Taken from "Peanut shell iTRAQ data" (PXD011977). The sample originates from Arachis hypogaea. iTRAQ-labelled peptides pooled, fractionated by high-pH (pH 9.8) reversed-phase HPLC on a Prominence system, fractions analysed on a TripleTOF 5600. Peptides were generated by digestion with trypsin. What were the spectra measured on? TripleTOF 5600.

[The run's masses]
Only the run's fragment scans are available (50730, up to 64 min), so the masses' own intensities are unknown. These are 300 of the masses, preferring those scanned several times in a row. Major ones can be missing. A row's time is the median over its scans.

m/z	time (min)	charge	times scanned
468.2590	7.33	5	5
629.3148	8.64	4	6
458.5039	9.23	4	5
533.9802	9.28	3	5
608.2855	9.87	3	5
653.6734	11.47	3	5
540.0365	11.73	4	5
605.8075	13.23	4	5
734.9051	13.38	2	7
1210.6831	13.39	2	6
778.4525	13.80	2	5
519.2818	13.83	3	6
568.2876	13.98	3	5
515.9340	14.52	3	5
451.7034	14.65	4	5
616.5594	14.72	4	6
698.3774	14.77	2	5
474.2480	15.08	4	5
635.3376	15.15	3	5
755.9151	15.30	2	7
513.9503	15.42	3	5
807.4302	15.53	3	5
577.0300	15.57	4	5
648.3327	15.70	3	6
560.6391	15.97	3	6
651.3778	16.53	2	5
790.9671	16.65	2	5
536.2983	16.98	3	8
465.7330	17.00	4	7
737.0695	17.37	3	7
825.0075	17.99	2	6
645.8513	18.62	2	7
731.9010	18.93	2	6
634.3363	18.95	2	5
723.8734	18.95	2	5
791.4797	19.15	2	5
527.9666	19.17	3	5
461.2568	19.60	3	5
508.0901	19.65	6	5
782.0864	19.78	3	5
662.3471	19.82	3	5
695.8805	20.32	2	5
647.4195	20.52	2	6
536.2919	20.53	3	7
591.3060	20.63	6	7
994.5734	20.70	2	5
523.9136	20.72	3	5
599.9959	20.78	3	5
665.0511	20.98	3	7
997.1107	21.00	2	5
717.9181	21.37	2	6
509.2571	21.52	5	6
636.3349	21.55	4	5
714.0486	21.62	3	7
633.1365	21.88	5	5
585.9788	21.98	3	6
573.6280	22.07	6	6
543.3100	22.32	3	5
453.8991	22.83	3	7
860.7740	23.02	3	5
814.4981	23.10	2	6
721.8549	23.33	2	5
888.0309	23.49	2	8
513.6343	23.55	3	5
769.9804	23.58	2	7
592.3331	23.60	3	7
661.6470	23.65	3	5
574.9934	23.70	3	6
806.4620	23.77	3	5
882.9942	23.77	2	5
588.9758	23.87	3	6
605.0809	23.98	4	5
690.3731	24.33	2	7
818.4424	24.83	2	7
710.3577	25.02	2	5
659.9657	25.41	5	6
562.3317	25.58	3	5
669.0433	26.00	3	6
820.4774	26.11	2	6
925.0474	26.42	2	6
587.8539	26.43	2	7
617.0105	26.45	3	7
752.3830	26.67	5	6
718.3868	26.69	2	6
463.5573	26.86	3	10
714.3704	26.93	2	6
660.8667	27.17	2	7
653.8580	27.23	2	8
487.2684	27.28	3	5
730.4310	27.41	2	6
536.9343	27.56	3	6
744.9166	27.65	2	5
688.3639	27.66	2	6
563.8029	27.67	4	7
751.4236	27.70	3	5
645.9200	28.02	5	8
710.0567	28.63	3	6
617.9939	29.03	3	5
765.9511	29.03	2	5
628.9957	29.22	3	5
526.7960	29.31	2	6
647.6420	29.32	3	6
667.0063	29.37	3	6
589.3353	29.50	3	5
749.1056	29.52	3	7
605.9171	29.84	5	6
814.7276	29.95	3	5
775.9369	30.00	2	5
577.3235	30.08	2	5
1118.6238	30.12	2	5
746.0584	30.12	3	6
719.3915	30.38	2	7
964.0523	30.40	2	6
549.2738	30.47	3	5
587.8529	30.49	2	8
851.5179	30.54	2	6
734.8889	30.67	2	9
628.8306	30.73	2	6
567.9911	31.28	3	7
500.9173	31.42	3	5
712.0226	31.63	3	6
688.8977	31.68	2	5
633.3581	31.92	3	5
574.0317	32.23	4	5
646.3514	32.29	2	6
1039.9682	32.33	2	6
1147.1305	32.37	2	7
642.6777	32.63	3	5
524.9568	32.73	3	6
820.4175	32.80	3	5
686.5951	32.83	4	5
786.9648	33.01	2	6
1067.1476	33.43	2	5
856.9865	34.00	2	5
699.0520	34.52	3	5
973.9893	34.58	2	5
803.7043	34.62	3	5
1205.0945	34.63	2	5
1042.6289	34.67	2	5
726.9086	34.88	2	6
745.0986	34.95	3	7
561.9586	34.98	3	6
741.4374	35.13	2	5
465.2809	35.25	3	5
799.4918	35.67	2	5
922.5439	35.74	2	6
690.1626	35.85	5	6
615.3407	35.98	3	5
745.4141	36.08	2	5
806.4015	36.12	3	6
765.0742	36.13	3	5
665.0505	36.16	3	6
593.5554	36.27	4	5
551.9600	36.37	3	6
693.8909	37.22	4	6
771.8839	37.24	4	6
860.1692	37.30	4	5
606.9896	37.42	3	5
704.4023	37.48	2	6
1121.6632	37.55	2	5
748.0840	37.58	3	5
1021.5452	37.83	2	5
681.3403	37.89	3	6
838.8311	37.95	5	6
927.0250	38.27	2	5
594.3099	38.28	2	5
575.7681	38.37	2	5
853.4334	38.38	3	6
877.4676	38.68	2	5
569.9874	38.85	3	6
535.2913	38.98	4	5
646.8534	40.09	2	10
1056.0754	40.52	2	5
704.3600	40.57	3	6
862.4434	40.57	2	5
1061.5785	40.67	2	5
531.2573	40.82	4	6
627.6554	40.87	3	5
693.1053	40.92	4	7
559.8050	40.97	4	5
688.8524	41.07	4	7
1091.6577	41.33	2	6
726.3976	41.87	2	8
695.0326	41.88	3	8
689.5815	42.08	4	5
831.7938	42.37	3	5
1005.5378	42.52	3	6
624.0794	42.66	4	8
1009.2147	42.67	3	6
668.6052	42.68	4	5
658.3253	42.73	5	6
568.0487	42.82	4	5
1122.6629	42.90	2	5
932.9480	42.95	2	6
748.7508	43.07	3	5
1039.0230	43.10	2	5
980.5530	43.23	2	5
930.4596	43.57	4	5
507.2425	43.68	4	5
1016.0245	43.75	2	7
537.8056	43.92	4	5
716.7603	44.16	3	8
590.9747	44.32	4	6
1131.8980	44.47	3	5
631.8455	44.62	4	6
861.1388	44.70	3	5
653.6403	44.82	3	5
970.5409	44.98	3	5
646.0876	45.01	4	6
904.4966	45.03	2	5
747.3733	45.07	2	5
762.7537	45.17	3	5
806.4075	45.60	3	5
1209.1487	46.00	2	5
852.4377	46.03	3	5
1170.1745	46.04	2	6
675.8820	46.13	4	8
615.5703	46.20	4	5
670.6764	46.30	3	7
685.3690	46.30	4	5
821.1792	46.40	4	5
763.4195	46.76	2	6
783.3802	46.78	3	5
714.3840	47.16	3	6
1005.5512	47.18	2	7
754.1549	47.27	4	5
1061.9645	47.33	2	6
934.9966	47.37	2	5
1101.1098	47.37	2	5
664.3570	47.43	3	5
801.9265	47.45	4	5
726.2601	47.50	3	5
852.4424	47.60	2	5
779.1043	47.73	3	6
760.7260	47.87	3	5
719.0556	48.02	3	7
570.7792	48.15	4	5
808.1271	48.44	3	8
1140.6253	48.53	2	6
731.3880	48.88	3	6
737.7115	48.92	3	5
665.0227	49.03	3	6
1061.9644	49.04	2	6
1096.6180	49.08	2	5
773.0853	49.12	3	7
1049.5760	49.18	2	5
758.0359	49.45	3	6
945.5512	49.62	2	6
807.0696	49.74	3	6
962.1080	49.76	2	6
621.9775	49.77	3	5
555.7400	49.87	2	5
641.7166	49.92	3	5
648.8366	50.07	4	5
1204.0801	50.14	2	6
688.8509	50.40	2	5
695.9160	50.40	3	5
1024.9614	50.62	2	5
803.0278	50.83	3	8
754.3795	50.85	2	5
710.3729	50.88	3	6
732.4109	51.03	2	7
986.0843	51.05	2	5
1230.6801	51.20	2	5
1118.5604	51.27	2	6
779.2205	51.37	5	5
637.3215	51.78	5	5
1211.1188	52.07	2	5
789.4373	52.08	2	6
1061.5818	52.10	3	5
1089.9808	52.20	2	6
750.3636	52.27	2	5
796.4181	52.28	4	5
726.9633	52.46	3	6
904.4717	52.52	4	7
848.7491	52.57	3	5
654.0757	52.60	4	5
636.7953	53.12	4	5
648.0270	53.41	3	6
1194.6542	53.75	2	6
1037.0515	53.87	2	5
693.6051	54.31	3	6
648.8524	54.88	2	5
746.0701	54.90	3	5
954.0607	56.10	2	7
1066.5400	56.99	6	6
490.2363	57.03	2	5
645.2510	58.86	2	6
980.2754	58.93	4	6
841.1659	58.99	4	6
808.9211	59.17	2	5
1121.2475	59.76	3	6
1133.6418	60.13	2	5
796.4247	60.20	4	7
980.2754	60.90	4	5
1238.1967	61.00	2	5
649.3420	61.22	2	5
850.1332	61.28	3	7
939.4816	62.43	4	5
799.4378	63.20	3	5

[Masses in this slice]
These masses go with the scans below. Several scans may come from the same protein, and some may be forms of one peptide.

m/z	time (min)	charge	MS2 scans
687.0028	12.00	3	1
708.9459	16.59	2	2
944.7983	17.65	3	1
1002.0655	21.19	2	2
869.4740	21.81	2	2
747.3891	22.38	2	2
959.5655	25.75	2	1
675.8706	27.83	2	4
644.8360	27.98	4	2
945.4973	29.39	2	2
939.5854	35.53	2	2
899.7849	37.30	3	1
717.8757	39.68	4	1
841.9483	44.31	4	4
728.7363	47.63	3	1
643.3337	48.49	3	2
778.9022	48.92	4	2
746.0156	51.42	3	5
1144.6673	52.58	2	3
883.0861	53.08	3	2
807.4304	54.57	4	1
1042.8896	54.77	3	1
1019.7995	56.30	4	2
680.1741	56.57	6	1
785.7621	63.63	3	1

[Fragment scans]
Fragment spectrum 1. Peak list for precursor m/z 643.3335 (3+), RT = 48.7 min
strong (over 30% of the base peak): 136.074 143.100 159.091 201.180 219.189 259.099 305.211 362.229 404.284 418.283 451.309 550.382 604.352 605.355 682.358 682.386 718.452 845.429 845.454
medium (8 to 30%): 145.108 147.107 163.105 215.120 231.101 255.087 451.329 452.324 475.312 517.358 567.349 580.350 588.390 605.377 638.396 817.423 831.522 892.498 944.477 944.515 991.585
Interpreted peaks: 136.074 imm Y | 159.091 imm W | 305.211 tag ion | 404.284 b1 | 567.349 b2 | 580.350 y2 | 682.358 b3 | 845.429 b4 | 944.515 b5
Putative peptide: (itraq8)-VYDYVFAWEK(itraq8)
Assignment confidence: high
From: Glutathione S-transferase (Ahy_A07g036939, A0A445CHD9)

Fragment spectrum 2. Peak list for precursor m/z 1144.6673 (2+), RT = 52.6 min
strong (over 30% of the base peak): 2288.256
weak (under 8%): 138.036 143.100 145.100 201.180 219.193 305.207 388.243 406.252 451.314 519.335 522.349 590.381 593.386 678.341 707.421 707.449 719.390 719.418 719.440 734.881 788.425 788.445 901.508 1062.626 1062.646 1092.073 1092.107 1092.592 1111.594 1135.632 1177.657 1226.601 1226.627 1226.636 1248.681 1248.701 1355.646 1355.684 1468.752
Interpreted peaks: 305.207 tag ion | 406.252 b1 | 451.314 y1 | 519.335 b2 | 522.349 y2 | 590.381 b3 | 593.386 y3 | 734.881 y12-H2O^2+ | 1135.632 p-H2O^2+ | 1248.701 b9-H2O | 1468.752 y12-H2O
Putative peptide: (itraq8)-TIAVLMTMTVATSAAAK(itraq8)
Assignment confidence: medium
From: Protein DETOXIFICATION (Ahy_A02g006570, A0A445EA69), if the peptide is right

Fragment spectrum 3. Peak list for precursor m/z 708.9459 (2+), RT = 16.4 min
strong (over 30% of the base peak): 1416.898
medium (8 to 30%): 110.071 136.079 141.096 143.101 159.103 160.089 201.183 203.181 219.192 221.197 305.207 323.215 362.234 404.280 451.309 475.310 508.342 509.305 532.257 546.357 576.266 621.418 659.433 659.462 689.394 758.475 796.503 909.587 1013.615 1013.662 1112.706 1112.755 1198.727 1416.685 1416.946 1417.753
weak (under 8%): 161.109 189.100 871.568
Interpreted peaks: 110.071 imm H | 404.280 b1 | 451.309 y1 | 475.310 b2 | 508.342 y2 | 546.357 b3 | 621.418 y3 | 659.433 b4 | 758.475 y4 | 796.503 b5 | 871.568 y5 | 909.587 b6
Putative peptide: (itraq8)-VAALHLGK(itraq8)
Assignment confidence: high
From: Adenosylhomocysteinase (Ahy_B03g061767, A0A444ZRU7)

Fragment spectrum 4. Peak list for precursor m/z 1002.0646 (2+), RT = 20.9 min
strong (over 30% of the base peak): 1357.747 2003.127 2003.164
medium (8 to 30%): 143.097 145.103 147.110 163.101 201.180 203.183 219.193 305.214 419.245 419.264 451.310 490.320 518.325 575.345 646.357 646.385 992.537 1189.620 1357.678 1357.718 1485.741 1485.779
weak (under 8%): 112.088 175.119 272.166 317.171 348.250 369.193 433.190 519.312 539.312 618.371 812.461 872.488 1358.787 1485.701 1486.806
Interpreted peaks: 112.088 imm R-NH3 | 175.119 y1 | 305.214 tag ion | 369.193 y3-NH3 | 518.325 b2 | 575.345 b3 | 646.385 b4 | 1189.620 y10 | 1357.718 y12 | 1485.779 y14
Putative peptide: (itraq8)-NVGAPATYIAQVQNPR
Assignment confidence: fairly high
From: Subtilisin-like protease SBT5.3 (Ahy_A04g021562, A0A445DKS8)

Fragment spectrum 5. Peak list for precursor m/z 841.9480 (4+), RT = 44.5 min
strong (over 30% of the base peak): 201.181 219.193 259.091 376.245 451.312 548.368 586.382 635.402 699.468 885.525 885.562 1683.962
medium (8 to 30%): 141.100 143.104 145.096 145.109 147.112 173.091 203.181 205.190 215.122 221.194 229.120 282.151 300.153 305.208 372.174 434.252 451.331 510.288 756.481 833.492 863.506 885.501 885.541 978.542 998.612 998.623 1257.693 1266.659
Interpreted peaks: 145.096 internal AT-CO | 173.091 internal AT | 259.091 internal EE | 300.153 internal IGE | 305.208 tag ion | 372.174 internal EIE | 376.245 b1 | 451.312 y1 | 510.288 internal PLIGE | 548.368 y2 | 586.382 b3 | 635.402 y3 | 699.468 b4 | 756.481 b5 | 863.506 y5 | 885.541 b6 | 978.542 y6 | 998.623 b7
Putative peptide: (itraq8)-APLIGEIEEVDATATAPTTTTDEVSPK(itraq8)
Assignment confidence: fairly high
From: Uncharacterized protein (Ahy_B09g099268, A0A444XTH0)

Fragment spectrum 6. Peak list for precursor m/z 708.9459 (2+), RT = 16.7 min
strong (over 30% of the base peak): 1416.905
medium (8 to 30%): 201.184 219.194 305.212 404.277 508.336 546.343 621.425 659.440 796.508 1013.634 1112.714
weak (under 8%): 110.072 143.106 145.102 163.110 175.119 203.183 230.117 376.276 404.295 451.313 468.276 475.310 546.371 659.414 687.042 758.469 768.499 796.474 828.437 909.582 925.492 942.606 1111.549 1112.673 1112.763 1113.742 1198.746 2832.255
Same precursor as scan 3 and at about the same time. The peaks in common include scan 3's b2, b4, b5, b6, y1, y2, y3 and y4.
Interpreted peaks: 110.072 imm H | 305.212 tag ion | 404.277 b1 | 451.313 y1 | 475.310 b2 | 508.336 y2 | 546.343 b3 | 621.425 y3 | 659.440 b4 | 758.469 y4 | 768.499 a5 | 796.508 b5 | 909.582 b6 | 942.606 y6 | 1013.634 y7 | 1416.905 p
Putative peptide: (itraq8)-VAALHLGK(itraq8)
Assignment confidence: high
From: Adenosylhomocysteinase (Ahy_B03g061767, A0A444ZRU7)

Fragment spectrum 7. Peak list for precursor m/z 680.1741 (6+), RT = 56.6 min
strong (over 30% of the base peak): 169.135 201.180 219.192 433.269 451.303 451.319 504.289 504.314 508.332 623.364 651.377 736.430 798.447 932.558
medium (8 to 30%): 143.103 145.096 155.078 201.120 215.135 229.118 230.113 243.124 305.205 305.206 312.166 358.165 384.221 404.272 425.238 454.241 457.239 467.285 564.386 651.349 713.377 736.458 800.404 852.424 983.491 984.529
Interpreted peaks: 229.118 internal ID | 230.113 internal TQ | 425.238 internal PVID | 433.269 b1 | 451.319 y1 | 504.314 b2 | 508.332 y2 | 623.364 y3 | 651.377 b3 | 736.458 y4 | 798.447 b4 | 932.558 y6
Putative peptide: (itraq8)-QAFFGETQAEGGFDANVVATANILESATPVIDGK(itraq8)
Assignment confidence: fairly high
From: 23 kDa subunit of oxygen evolving system of photosystem II (Ahy_A07g031437, A0A445C3W5)

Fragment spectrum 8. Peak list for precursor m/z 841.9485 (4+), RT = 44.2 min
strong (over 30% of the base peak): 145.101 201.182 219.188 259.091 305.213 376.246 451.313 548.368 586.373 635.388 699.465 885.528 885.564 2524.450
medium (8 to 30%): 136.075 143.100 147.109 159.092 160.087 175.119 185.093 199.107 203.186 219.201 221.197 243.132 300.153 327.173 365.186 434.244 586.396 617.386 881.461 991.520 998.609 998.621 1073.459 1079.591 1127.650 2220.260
The same precursor as scan 5 and at about the same time. Recurring here: that scan's b1, b3, b4, b6, b7, y1, y2 and y3.
Interpreted peaks: 300.153 internal IGE | 305.213 tag ion | 376.246 b1 | 451.313 y1 | 548.368 y2 | 586.373 b3 | 617.386 y3-H2O | 635.388 y3 | 699.465 b4 | 885.528 b6 | 998.621 b7 | 1079.591 y7 | 1127.650 b8
Putative peptide: (itraq8)-APLIGEIEEVDATATAPTTTTDEVSPK(itraq8)
Assignment confidence: fairly high
From: Uncharacterized protein (Ahy_B09g099268, A0A444XTH0)

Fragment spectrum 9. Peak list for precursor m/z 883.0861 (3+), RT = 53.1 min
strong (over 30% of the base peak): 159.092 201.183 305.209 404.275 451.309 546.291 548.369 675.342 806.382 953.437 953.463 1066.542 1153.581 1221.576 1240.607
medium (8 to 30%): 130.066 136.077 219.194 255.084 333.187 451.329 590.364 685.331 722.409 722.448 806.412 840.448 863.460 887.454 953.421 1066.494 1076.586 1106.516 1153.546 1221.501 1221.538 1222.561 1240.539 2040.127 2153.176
Interpreted peaks: 159.092 imm W | 333.187 y3 | 404.275 b1 | 546.291 y5 | 590.364 b2 | 675.342 y6 | 806.382 y7 | 863.460 b5 | 953.463 y8 | 1066.542 y9 | 1153.581 y10 | 1221.576 b9 | 1240.607 y11
Putative peptide: (itraq8)-VWEGSGGEDWSSLFMENVGTR
Assignment confidence: high
From: Uncharacterized protein (Ahy_B06g086101, A0A444YWS5)

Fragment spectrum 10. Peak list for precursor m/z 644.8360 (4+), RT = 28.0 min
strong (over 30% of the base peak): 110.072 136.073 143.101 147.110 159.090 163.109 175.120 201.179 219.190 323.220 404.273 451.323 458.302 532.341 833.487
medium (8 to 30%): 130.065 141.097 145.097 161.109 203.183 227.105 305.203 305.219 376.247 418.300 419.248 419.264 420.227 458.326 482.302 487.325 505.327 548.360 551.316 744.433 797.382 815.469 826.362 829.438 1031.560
Interpreted peaks: 175.120 y1 | 404.273 b1 | 458.302 y4 | 487.325 b2-H2O | 505.327 b2 | 815.469 b5-H2O | 829.438 y8 | 833.487 b5 | 1031.560 y10
Putative peptide: (itraq8)-VTVTQLAAAGNSGATTNAADVALR
Assignment confidence: fairly high
From: RRM domain-containing protein (Ahy_A03g014797, A0A445DYM4)

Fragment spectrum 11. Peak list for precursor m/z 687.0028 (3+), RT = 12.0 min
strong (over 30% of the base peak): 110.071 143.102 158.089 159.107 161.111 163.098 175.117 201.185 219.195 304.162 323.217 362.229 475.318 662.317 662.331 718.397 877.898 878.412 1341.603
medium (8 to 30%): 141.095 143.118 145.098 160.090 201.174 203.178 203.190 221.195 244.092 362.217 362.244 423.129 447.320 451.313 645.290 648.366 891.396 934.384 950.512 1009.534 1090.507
Interpreted peaks: 158.089 y1-NH3 | 175.117 y1 | 244.092 internal QD | 304.162 y2 | 362.229 b1 | 447.320 a2 | 475.318 b2 | 645.290 y5-NH3 | 662.317 y5 | 718.397 b4 | 878.412 b14^2+ | 934.384 y8-NH3 | 1009.534 b7 | 1341.603 y12
Putative peptide: (itraq8)-GIQDSFGVSSDSRDER
Assignment confidence: fairly high
From: Macro domain-containing protein (Ahy_B02g061260, A0A445AKG4)

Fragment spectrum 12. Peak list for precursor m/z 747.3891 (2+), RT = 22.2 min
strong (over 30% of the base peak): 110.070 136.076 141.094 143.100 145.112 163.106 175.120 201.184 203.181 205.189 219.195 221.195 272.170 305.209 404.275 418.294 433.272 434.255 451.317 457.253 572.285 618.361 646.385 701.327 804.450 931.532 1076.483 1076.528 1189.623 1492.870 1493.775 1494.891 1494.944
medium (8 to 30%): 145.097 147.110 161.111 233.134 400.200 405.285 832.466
Interpreted peaks: 175.120 y1 | 272.170 y2 | 418.294 b1 | 457.253 y4 | 572.285 y5 | 701.327 y6 | 1076.483 y9
Putative peptide: (itraq8)-ILFDEDANPR
Assignment confidence: high
From: a variant or close relative of non-specific serine/threonine protein kinase (Ahy_A08g039125, A0A445BVR8)

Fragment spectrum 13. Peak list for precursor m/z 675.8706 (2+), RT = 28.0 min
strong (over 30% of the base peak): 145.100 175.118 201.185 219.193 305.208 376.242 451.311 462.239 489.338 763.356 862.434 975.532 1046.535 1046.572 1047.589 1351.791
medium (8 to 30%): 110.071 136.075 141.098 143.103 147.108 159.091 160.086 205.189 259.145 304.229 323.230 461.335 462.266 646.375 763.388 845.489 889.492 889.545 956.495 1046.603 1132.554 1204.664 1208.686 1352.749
Interpreted peaks: 159.091 imm W | 175.118 y1 | 259.145 y2-NH3 | 461.335 a2 | 462.239 y3 | 489.338 b2 | 763.388 y6 | 862.434 y7 | 889.545 b6 | 975.532 y8
Putative peptide: (itraq8)-ALVVSDWTR
Assignment confidence: high
From: NADH:ubiquinone reductase (non-electrogenic) (Ahy_A02g005816, A0A445E8H6)

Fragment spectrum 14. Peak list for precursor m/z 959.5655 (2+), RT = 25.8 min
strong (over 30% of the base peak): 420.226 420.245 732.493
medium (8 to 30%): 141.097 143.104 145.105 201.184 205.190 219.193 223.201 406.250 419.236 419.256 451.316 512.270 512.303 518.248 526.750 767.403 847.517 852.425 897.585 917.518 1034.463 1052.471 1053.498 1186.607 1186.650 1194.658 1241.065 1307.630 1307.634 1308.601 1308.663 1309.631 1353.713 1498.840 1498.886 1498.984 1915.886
Interpreted peaks: 420.245 b1 | 451.316 y1 | 732.493 y4 | 847.517 y5 | 1186.607 b8 | 1498.886 y11
Putative peptide: (itraq8)-DPQAELLDPALK(itraq8)
Assignment confidence: fairly high
Also possible: (itraq8)-DPQAELIDPAIK(itraq8) - very low
The sequence fits with Ile and with Leu.
From: NAD-dependent epimerase/dehydratase domain-containing protein (Ahy_B03g065406, A0A445A1J4)

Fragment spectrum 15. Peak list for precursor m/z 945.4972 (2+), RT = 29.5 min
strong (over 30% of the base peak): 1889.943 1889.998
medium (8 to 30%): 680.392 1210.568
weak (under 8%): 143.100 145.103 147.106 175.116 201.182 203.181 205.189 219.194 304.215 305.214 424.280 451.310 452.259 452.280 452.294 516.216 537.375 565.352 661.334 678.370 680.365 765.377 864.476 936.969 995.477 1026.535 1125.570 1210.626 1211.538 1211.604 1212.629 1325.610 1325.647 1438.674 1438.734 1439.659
Interpreted peaks: 175.116 y1 | 305.214 tag ion | 424.280 a1 | 452.280 b1 | 537.375 a2 | 661.334 y6-NH3 | 678.370 y6 | 680.392 b3 | 765.377 y7 | 936.969 p-NH3^2+ | 1026.535 b7 | 1125.570 b8 | 1210.568 y12 | 1212.629 b9 | 1325.610 y13 | 1438.674 y14
Putative peptide: (itraq8)-FIDGGTMVSPTAYAR
Assignment confidence: high
From: non-specific serine/threonine protein kinase (Ahy_A08g039125, A0A445BVR8)

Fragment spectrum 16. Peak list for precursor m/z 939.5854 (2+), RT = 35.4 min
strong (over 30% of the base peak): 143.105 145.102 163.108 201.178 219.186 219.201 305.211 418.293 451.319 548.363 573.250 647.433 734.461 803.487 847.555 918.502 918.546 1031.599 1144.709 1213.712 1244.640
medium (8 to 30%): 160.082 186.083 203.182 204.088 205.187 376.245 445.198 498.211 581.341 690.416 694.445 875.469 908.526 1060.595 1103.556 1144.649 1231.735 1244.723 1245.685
Interpreted peaks: 305.211 tag ion | 418.293 b1 | 451.319 y1 | 647.433 y3 | 690.416 b4 | 734.461 y4 | 803.487 b5 | 847.555 y5 | 918.502 b6 | 1031.599 b7 | 1144.709 b8 | 1213.712 b9-H2O | 1231.735 b9
Putative peptide: (itraq8)-LGSQLDILSPVK(itraq8)
Assignment confidence: high
From: 60S ribosomal protein (Ahy_B02g060505, A0A445AIM2)

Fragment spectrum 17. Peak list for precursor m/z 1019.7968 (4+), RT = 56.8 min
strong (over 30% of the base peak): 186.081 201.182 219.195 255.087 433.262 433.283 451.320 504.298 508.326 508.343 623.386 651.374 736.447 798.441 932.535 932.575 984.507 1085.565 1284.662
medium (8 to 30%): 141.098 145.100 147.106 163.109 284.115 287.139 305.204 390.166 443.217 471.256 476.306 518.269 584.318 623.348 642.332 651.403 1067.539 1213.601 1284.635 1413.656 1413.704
The same neutral mass as scan 7, in a different charge state and at about the same time. Recurring here: scan 7's b3, b4, y1, y2, y4 and y6.
Interpreted peaks: 451.320 y1 | 476.306 a2 | 508.343 y2 | 623.386 a3 | 651.374 b3 | 736.447 y4 | 798.441 b4 | 932.575 y6 | 984.507 b6 | 1067.539 b7-H2O | 1085.565 b7 | 1213.601 b8 | 1284.662 b9 | 1413.704 b10
Putative peptide: (itraq8)-QAFFGETQAEGGFDANVVATANILESATPVIDGK(itraq8)
Assignment confidence: fairly high
From: 23 kDa subunit of oxygen evolving system of photosystem II (Ahy_A07g031437, A0A445C3W5)

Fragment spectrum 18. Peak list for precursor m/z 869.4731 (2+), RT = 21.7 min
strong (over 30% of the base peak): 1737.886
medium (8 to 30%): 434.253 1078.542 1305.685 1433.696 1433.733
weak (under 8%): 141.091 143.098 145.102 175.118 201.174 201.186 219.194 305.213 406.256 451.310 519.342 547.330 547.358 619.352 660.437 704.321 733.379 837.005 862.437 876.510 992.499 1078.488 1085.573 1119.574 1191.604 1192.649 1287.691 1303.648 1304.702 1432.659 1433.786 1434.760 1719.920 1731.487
Interpreted peaks: 175.118 y1 | 305.213 tag ion | 406.256 a1 | 434.253 b1 | 519.342 a2 | 547.330 b2 | 619.352 y5 | 862.437 y7 | 876.510 b5 | 1119.574 b7 | 1191.604 y10 | 1287.691 b9 | 1304.702 y11
Putative peptide: (itraq8)-EILSEENPAIYR
Assignment confidence: high
From: Deacetoxyvindoline 4-hydroxylase (Ahy_B09g096771, A0A444XM63)

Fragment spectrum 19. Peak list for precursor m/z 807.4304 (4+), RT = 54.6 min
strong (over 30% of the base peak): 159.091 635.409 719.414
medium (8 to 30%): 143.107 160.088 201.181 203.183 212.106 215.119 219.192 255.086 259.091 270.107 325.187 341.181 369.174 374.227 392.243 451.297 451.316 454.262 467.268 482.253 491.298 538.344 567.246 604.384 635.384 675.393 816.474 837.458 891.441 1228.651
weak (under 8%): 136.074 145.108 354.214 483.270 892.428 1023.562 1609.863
Interpreted peaks: 159.091 imm W | 270.107 internal PGD | 325.187 internal PNL | 369.174 internal PGDV | 392.243 b1 | 451.316 y1 | 538.344 y2 | 635.409 y3 | 719.414 b4 | 816.474 b5 | 837.458 y5 | 1023.562 y6 | 1228.651 b8 | 1609.863 b12
Putative peptide: (itraq8)-SVLDPPWEGPNLIPGDVLWSDPSK(itraq8)
Assignment confidence: fairly high
From: Serine/threonine-protein phosphatase (Ahy_A01g003817, A0A445ETZ6)

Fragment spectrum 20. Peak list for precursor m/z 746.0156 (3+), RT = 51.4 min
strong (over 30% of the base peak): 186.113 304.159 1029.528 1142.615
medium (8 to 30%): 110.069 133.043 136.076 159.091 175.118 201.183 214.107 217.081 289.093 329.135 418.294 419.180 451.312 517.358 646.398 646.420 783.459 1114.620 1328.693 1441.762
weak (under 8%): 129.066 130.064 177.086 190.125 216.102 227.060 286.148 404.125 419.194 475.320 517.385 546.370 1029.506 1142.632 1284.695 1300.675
Interpreted peaks: 110.069 imm H | 133.043 imm C(cam) | 159.091 imm W | 177.086 y2 | 217.081 internal DT | 289.093 internal QC(cam) | 418.294 b1 | 517.358 b2 | 646.398 b3 | 783.459 b4 | 1029.528 b6 | 1114.620 a7 | 1142.615 b7 | 1328.693 b8 | 1441.762 b9
Putative peptide: (itraq8)-IVEHMDLWLSQC(cam)QDTG
Assignment confidence: high
From: Serine protease (Ahy_B09g099666, A0A444XVD8)

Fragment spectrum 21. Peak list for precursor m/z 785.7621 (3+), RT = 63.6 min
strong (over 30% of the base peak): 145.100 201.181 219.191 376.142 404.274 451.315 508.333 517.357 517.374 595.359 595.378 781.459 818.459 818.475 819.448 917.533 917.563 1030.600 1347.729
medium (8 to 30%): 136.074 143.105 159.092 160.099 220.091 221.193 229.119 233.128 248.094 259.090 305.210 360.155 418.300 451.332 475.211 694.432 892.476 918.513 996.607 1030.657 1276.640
Interpreted peaks: 159.092 imm W | 305.210 tag ion | 360.155 internal LMD | 404.274 b1 | 451.315 y1 | 508.333 y2 | 517.357 b2 | 595.378 y3 | 781.459 y4 | 818.475 b4 | 892.476 y5-NH3 | 917.533 b5 | 1030.600 b6 | 1347.729 b9
Putative peptide: (itraq8)-VLWDVLMDAVQWSGK(itraq8)
Assignment confidence: high
From: W2 domain-containing protein (Ahy_A09g043915, A0A445BJG7)

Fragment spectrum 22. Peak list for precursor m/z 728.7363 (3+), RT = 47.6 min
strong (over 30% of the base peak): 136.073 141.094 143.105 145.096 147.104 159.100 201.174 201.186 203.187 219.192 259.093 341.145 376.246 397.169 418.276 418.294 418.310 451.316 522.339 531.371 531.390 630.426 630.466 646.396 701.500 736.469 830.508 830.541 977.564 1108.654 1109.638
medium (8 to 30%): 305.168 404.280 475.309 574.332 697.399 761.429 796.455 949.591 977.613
Interpreted peaks: 418.294 b1 | 451.316 y1 | 531.390 b2 | 630.466 b3 | 701.500 b4 | 830.541 b5 | 977.613 b6 | 1108.654 b7
Putative peptide: (itraq8)-LLVAEFMPNETLAK(itraq8)
Assignment confidence: high
From: a variant or close relative of non-specific serine/threonine protein kinase (Ahy_A08g039125, A0A445BVR8)

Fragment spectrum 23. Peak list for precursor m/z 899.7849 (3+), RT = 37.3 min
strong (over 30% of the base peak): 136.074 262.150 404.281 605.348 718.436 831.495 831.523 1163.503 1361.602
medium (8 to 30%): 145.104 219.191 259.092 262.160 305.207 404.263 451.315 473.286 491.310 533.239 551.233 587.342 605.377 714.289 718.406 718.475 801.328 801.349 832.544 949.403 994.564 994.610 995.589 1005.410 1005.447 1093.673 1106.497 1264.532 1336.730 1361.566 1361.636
Interpreted peaks: 136.074 imm Y | 262.150 y2 | 404.281 b1 | 491.310 b2 | 533.239 y5-H2O | 551.233 y5 | 587.342 b3-H2O | 605.348 b3 | 714.289 y6 | 718.436 b4 | 801.328 y7 | 831.523 b5 | 994.564 b6 | 1005.410 y9 | 1093.673 b7 | 1106.497 y10 | 1163.503 y11 | 1264.532 y12 | 1336.730 b9 | 1361.602 y13
Putative peptide: (itraq8)-VSNLLYVDQPTGTGFSYSSDSR
Assignment confidence: high
From: Carboxypeptidase (Ahy_B09g098868, A0A444XSB2)

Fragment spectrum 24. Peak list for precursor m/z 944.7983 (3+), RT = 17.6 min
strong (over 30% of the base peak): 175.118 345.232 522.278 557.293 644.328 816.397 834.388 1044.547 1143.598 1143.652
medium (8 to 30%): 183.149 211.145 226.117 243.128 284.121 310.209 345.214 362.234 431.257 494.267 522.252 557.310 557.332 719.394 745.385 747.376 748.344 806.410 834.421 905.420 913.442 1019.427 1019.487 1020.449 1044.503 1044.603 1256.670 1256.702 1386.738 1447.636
Interpreted peaks: 175.118 y1 | 183.149 internal PL-CO | 211.145 internal PL | 226.117 internal PQ | 362.234 b1 | 494.267 a2 | 557.310 y5 | 644.328 y6 | 745.385 y7 | 747.376 b4 | 806.410 a5 | 816.397 b5-H2O | 834.421 b5 | 905.420 y8 | 913.442 b6-H2O | 1044.547 b7 | 1143.598 b8 | 1256.702 b9 | 1447.636 y13
Putative peptide: (itraq8)-GC(cam)PQSPLVIEGNEQNC(cam)TSPDAVR
Assignment confidence: high
From: Serine protease (Ahy_B09g099666, A0A444XVD8)

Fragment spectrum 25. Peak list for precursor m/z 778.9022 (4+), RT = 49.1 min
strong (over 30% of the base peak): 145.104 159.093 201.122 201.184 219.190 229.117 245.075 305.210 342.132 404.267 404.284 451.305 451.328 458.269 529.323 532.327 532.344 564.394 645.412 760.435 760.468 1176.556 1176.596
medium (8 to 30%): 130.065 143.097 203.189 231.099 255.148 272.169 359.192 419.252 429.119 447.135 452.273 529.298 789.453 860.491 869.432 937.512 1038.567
Interpreted peaks: 305.210 tag ion | 404.284 b1 | 532.344 b2 | 564.394 y2 | 645.412 b3 | 937.512 y5 | 1038.567 y6 | 1176.596 b8
Putative peptide: (itraq8)-VQIDVDSDLIDEDSLLTEEDLK(itraq8)
Assignment confidence: fairly high
From: Anamorsin homolog (Ahy_A03g016483, A0A445E3L1)

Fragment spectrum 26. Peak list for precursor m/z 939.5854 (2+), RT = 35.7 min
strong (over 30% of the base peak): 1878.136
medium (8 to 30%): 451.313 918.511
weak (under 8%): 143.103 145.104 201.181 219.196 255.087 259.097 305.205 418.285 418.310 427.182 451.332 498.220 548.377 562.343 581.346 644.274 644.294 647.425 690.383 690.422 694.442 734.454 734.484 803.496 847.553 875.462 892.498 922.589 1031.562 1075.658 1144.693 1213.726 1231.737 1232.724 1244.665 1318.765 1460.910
The same precursor as scan 16 and at about the same time. The peaks in common include that scan's b4, b5, b6, b8, b9, y1 and y5.
Interpreted peaks: 451.313 y1 | 562.343 b3 | 690.422 b4 | 734.484 y4 | 803.496 b5 | 847.553 y5 | 918.511 b6 | 1075.658 y7 | 1144.693 b8 | 1213.726 b9-H2O | 1231.737 b9
Putative peptide: (itraq8)-LGSQLDILSPVK(itraq8)
Assignment confidence: high
From: 60S ribosomal protein (Ahy_B02g060505, A0A445AIM2)

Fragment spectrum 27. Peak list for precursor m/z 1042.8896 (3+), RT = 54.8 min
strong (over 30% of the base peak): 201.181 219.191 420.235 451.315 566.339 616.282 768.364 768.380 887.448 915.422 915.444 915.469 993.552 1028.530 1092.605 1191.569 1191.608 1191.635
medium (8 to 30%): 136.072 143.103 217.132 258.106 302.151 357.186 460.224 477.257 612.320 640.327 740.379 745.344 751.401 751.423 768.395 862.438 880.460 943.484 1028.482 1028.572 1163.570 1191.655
Interpreted peaks: 136.072 imm Y | 258.106 internal QE | 420.235 b1 | 451.315 y1 | 477.257 b2 | 566.339 y2 | 612.320 a3 | 616.282 internal PFGWQ | 640.327 b3 | 740.379 a4 | 751.423 y4 | 768.380 b4 | 862.438 y5-H2O | 880.460 y5 | 887.448 a5 | 915.444 b5 | 993.552 y6 | 1028.530 b6 | 1092.605 y7 | 1191.608 b7
Putative peptide: (itraq8)-DGYQFLYPFGWQEVVIEGQDK(itraq8)
Assignment confidence: high
From: PsbP C-terminal domain-containing protein (Ahy_A04g017221, A0A445DAB3)

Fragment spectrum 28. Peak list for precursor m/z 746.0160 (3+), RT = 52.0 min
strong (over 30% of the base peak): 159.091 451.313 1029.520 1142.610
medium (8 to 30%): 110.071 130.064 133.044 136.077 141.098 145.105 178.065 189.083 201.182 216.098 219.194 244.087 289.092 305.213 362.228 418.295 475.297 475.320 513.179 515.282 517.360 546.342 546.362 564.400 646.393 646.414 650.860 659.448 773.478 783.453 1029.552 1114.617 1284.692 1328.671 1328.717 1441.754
Same precursor as scan 20. Recurring here: that scan's b1, b2, b3, b4, b6, b7, b8 and b9.
Interpreted peaks: 110.071 imm H | 159.091 imm W | 216.098 internal SQ | 289.092 internal QC(cam) | 418.295 b1 | 517.360 b2 | 646.414 b3 | 783.453 b4 | 1029.520 b6 | 1114.617 a7 | 1142.610 b7 | 1328.717 b8 | 1441.754 b9
Putative peptide: (itraq8)-IVEHMDLWLSQC(cam)QDTG
Assignment confidence: high
From: Serine protease (Ahy_B09g099666, A0A444XVD8)

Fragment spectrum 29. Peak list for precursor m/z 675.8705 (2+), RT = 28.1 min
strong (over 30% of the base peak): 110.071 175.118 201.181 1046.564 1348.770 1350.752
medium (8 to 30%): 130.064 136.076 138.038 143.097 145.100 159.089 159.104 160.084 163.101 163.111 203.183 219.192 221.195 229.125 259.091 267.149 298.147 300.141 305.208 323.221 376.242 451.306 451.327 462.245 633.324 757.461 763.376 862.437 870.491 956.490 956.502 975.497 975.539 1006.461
Same precursor as scan 13 and at about the same time. Shared peaks include scan 13's y1, y3, y6, y7 and y8.
Interpreted peaks: 159.089 imm W | 175.118 y1 | 462.245 y3 | 763.376 y6 | 862.437 y7 | 975.539 y8
Putative peptide: (itraq8)-ALVVSDWTR
Assignment confidence: fairly high
From: NADH:ubiquinone reductase (non-electrogenic) (Ahy_A02g005816, A0A445E8H6)

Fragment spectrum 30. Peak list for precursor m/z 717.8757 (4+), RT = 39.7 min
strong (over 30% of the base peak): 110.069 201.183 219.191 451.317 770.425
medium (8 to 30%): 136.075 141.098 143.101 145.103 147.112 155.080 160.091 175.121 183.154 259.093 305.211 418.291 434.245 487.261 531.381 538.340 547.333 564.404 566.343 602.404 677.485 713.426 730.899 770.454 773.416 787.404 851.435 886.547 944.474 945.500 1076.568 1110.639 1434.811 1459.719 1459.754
Interpreted peaks: 110.069 imm H | 136.075 imm Y | 155.080 internal GP | 259.093 internal EE | 305.211 tag ion | 418.291 b1 | 451.317 y1 | 487.261 b10^3+ | 531.381 b2 | 566.343 y2 | 713.426 y3 | 770.425 y4 | 851.435 b12^2+ | 886.547 b5 | 944.474 b14^2+ | 1110.639 b7 | 1459.754 b10
Putative peptide: (itraq8)-LLAHFSHYGEIEEGPLGFDK(itraq8) with an M+1 precursor
Assignment confidence: high
From: RRM domain-containing protein (Ahy_A03g014797, A0A445DYM4)

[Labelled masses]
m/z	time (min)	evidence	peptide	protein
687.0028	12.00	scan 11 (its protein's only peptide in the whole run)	(itraq8)-GIQDSFGVSSDSRDER	Macro domain-containing protein (A0A445AKG4) (rests on one peptide)
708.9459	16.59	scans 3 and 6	(itraq8)-VAALHLGK(itraq8)	Adenosylhomocysteinase (A0A444ZRU7)
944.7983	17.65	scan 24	(itraq8)-GC(cam)PQSPLVIEGNEQNC(cam)TSPDAVR	Serine protease (A0A444XVD8)
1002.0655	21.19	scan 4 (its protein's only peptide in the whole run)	(itraq8)-NVGAPATYIAQVQNPR	Subtilisin-like protease SBT5.3 (A0A445DKS8) (rests on one peptide)
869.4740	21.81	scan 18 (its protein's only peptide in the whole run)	(itraq8)-EILSEENPAIYR	Deacetoxyvindoline 4-hydroxylase (A0A444XM63) (rests on one peptide)
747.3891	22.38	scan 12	(itraq8)-ILFDEDANPR	a variant or close relative of non-specific serine/threonine protein kinase (A0A445BVR8)
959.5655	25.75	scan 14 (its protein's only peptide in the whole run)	(itraq8)-DPQAELLDPALK(itraq8)	NAD-dependent epimerase/dehydratase domain-containing protein (A0A445A1J4) (rests on one peptide)
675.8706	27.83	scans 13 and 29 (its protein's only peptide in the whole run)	(itraq8)-ALVVSDWTR	NADH:ubiquinone reductase (non-electrogenic) (A0A445E8H6) (rests on one peptide)
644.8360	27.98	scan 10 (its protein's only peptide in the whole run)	(itraq8)-VTVTQLAAAGNSGATTNAADVALR	RRM domain-containing protein (A0A445DYM4) (rests on one peptide)
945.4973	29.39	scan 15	(itraq8)-FIDGGTMVSPTAYAR	non-specific serine/threonine protein kinase (A0A445BVR8)
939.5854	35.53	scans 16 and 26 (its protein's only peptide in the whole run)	(itraq8)-LGSQLDILSPVK(itraq8)	60S ribosomal protein (A0A445AIM2) (rests on one peptide)
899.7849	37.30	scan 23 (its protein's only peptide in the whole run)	(itraq8)-VSNLLYVDQPTGTGFSYSSDSR	Carboxypeptidase (A0A444XSB2) (rests on one peptide)
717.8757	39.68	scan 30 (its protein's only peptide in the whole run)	(itraq8)-LLAHFSHYGEIEEGPLGFDK(itraq8) with an M+1 precursor	RRM domain-containing protein (A0A445DYM4) (rests on one peptide)
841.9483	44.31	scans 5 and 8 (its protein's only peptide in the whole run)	(itraq8)-APLIGEIEEVDATATAPTTTTDEVSPK(itraq8)	Uncharacterized protein (A0A444XTH0) (rests on one peptide)
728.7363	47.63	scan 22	(itraq8)-LLVAEFMPNETLAK(itraq8)	a variant or close relative of non-specific serine/threonine protein kinase (A0A445BVR8)
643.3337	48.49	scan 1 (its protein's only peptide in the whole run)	(itraq8)-VYDYVFAWEK(itraq8)	Glutathione S-transferase (A0A445CHD9) (rests on one peptide)
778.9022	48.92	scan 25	(itraq8)-VQIDVDSDLIDEDSLLTEEDLK(itraq8)	Anamorsin homolog (A0A445E3L1)
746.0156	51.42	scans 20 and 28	(itraq8)-IVEHMDLWLSQC(cam)QDTG	Serine protease (A0A444XVD8)
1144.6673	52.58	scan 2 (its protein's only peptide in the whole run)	(itraq8)-TIAVLMTMTVATSAAAK(itraq8) (uncertain)	Protein DETOXIFICATION (A0A445EA69), if the peptide is right (rests on one peptide)
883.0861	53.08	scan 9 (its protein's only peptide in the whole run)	(itraq8)-VWEGSGGEDWSSLFMENVGTR	Uncharacterized protein (A0A444YWS5) (rests on one peptide)
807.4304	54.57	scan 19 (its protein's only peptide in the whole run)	(itraq8)-SVLDPPWEGPNLIPGDVLWSDPSK(itraq8)	Serine/threonine-protein phosphatase (A0A445ETZ6) (rests on one peptide)
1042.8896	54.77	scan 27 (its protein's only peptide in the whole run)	(itraq8)-DGYQFLYPFGWQEVVIEGQDK(itraq8)	PsbP C-terminal domain-containing protein (A0A445DAB3) (rests on one peptide)
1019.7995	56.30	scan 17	(itraq8)-QAFFGETQAEGGFDANVVATANILESATPVIDGK(itraq8)	23 kDa subunit of oxygen evolving system of photosystem II (A0A445C3W5)
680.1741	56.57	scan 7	(itraq8)-QAFFGETQAEGGFDANVVATANILESATPVIDGK(itraq8)	23 kDa subunit of oxygen evolving system of photosystem II (A0A445C3W5)
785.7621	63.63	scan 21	(itraq8)-VLWDVLMDAVQWSGK(itraq8)	W2 domain-containing protein (A0A445BJG7)

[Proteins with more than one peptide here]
- Scans 10 and 30: 2 peptides of RRM domain-containing protein (Ahy_A03g014797, A0A445DYM4). These scans cover residues 147-170 and 186-205 of its 464 residues.
- Scans 12, 15 and 22: 3 peptides of non-specific serine/threonine protein kinase (Ahy_A08g039125, A0A445BVR8) or of its close relatives.
- Scans 20, 24 and 28: 2 peptides of Serine protease (Ahy_B09g099666, A0A444XVD8). These scans cover residues 484-506 and 512-527 of its 531 residues.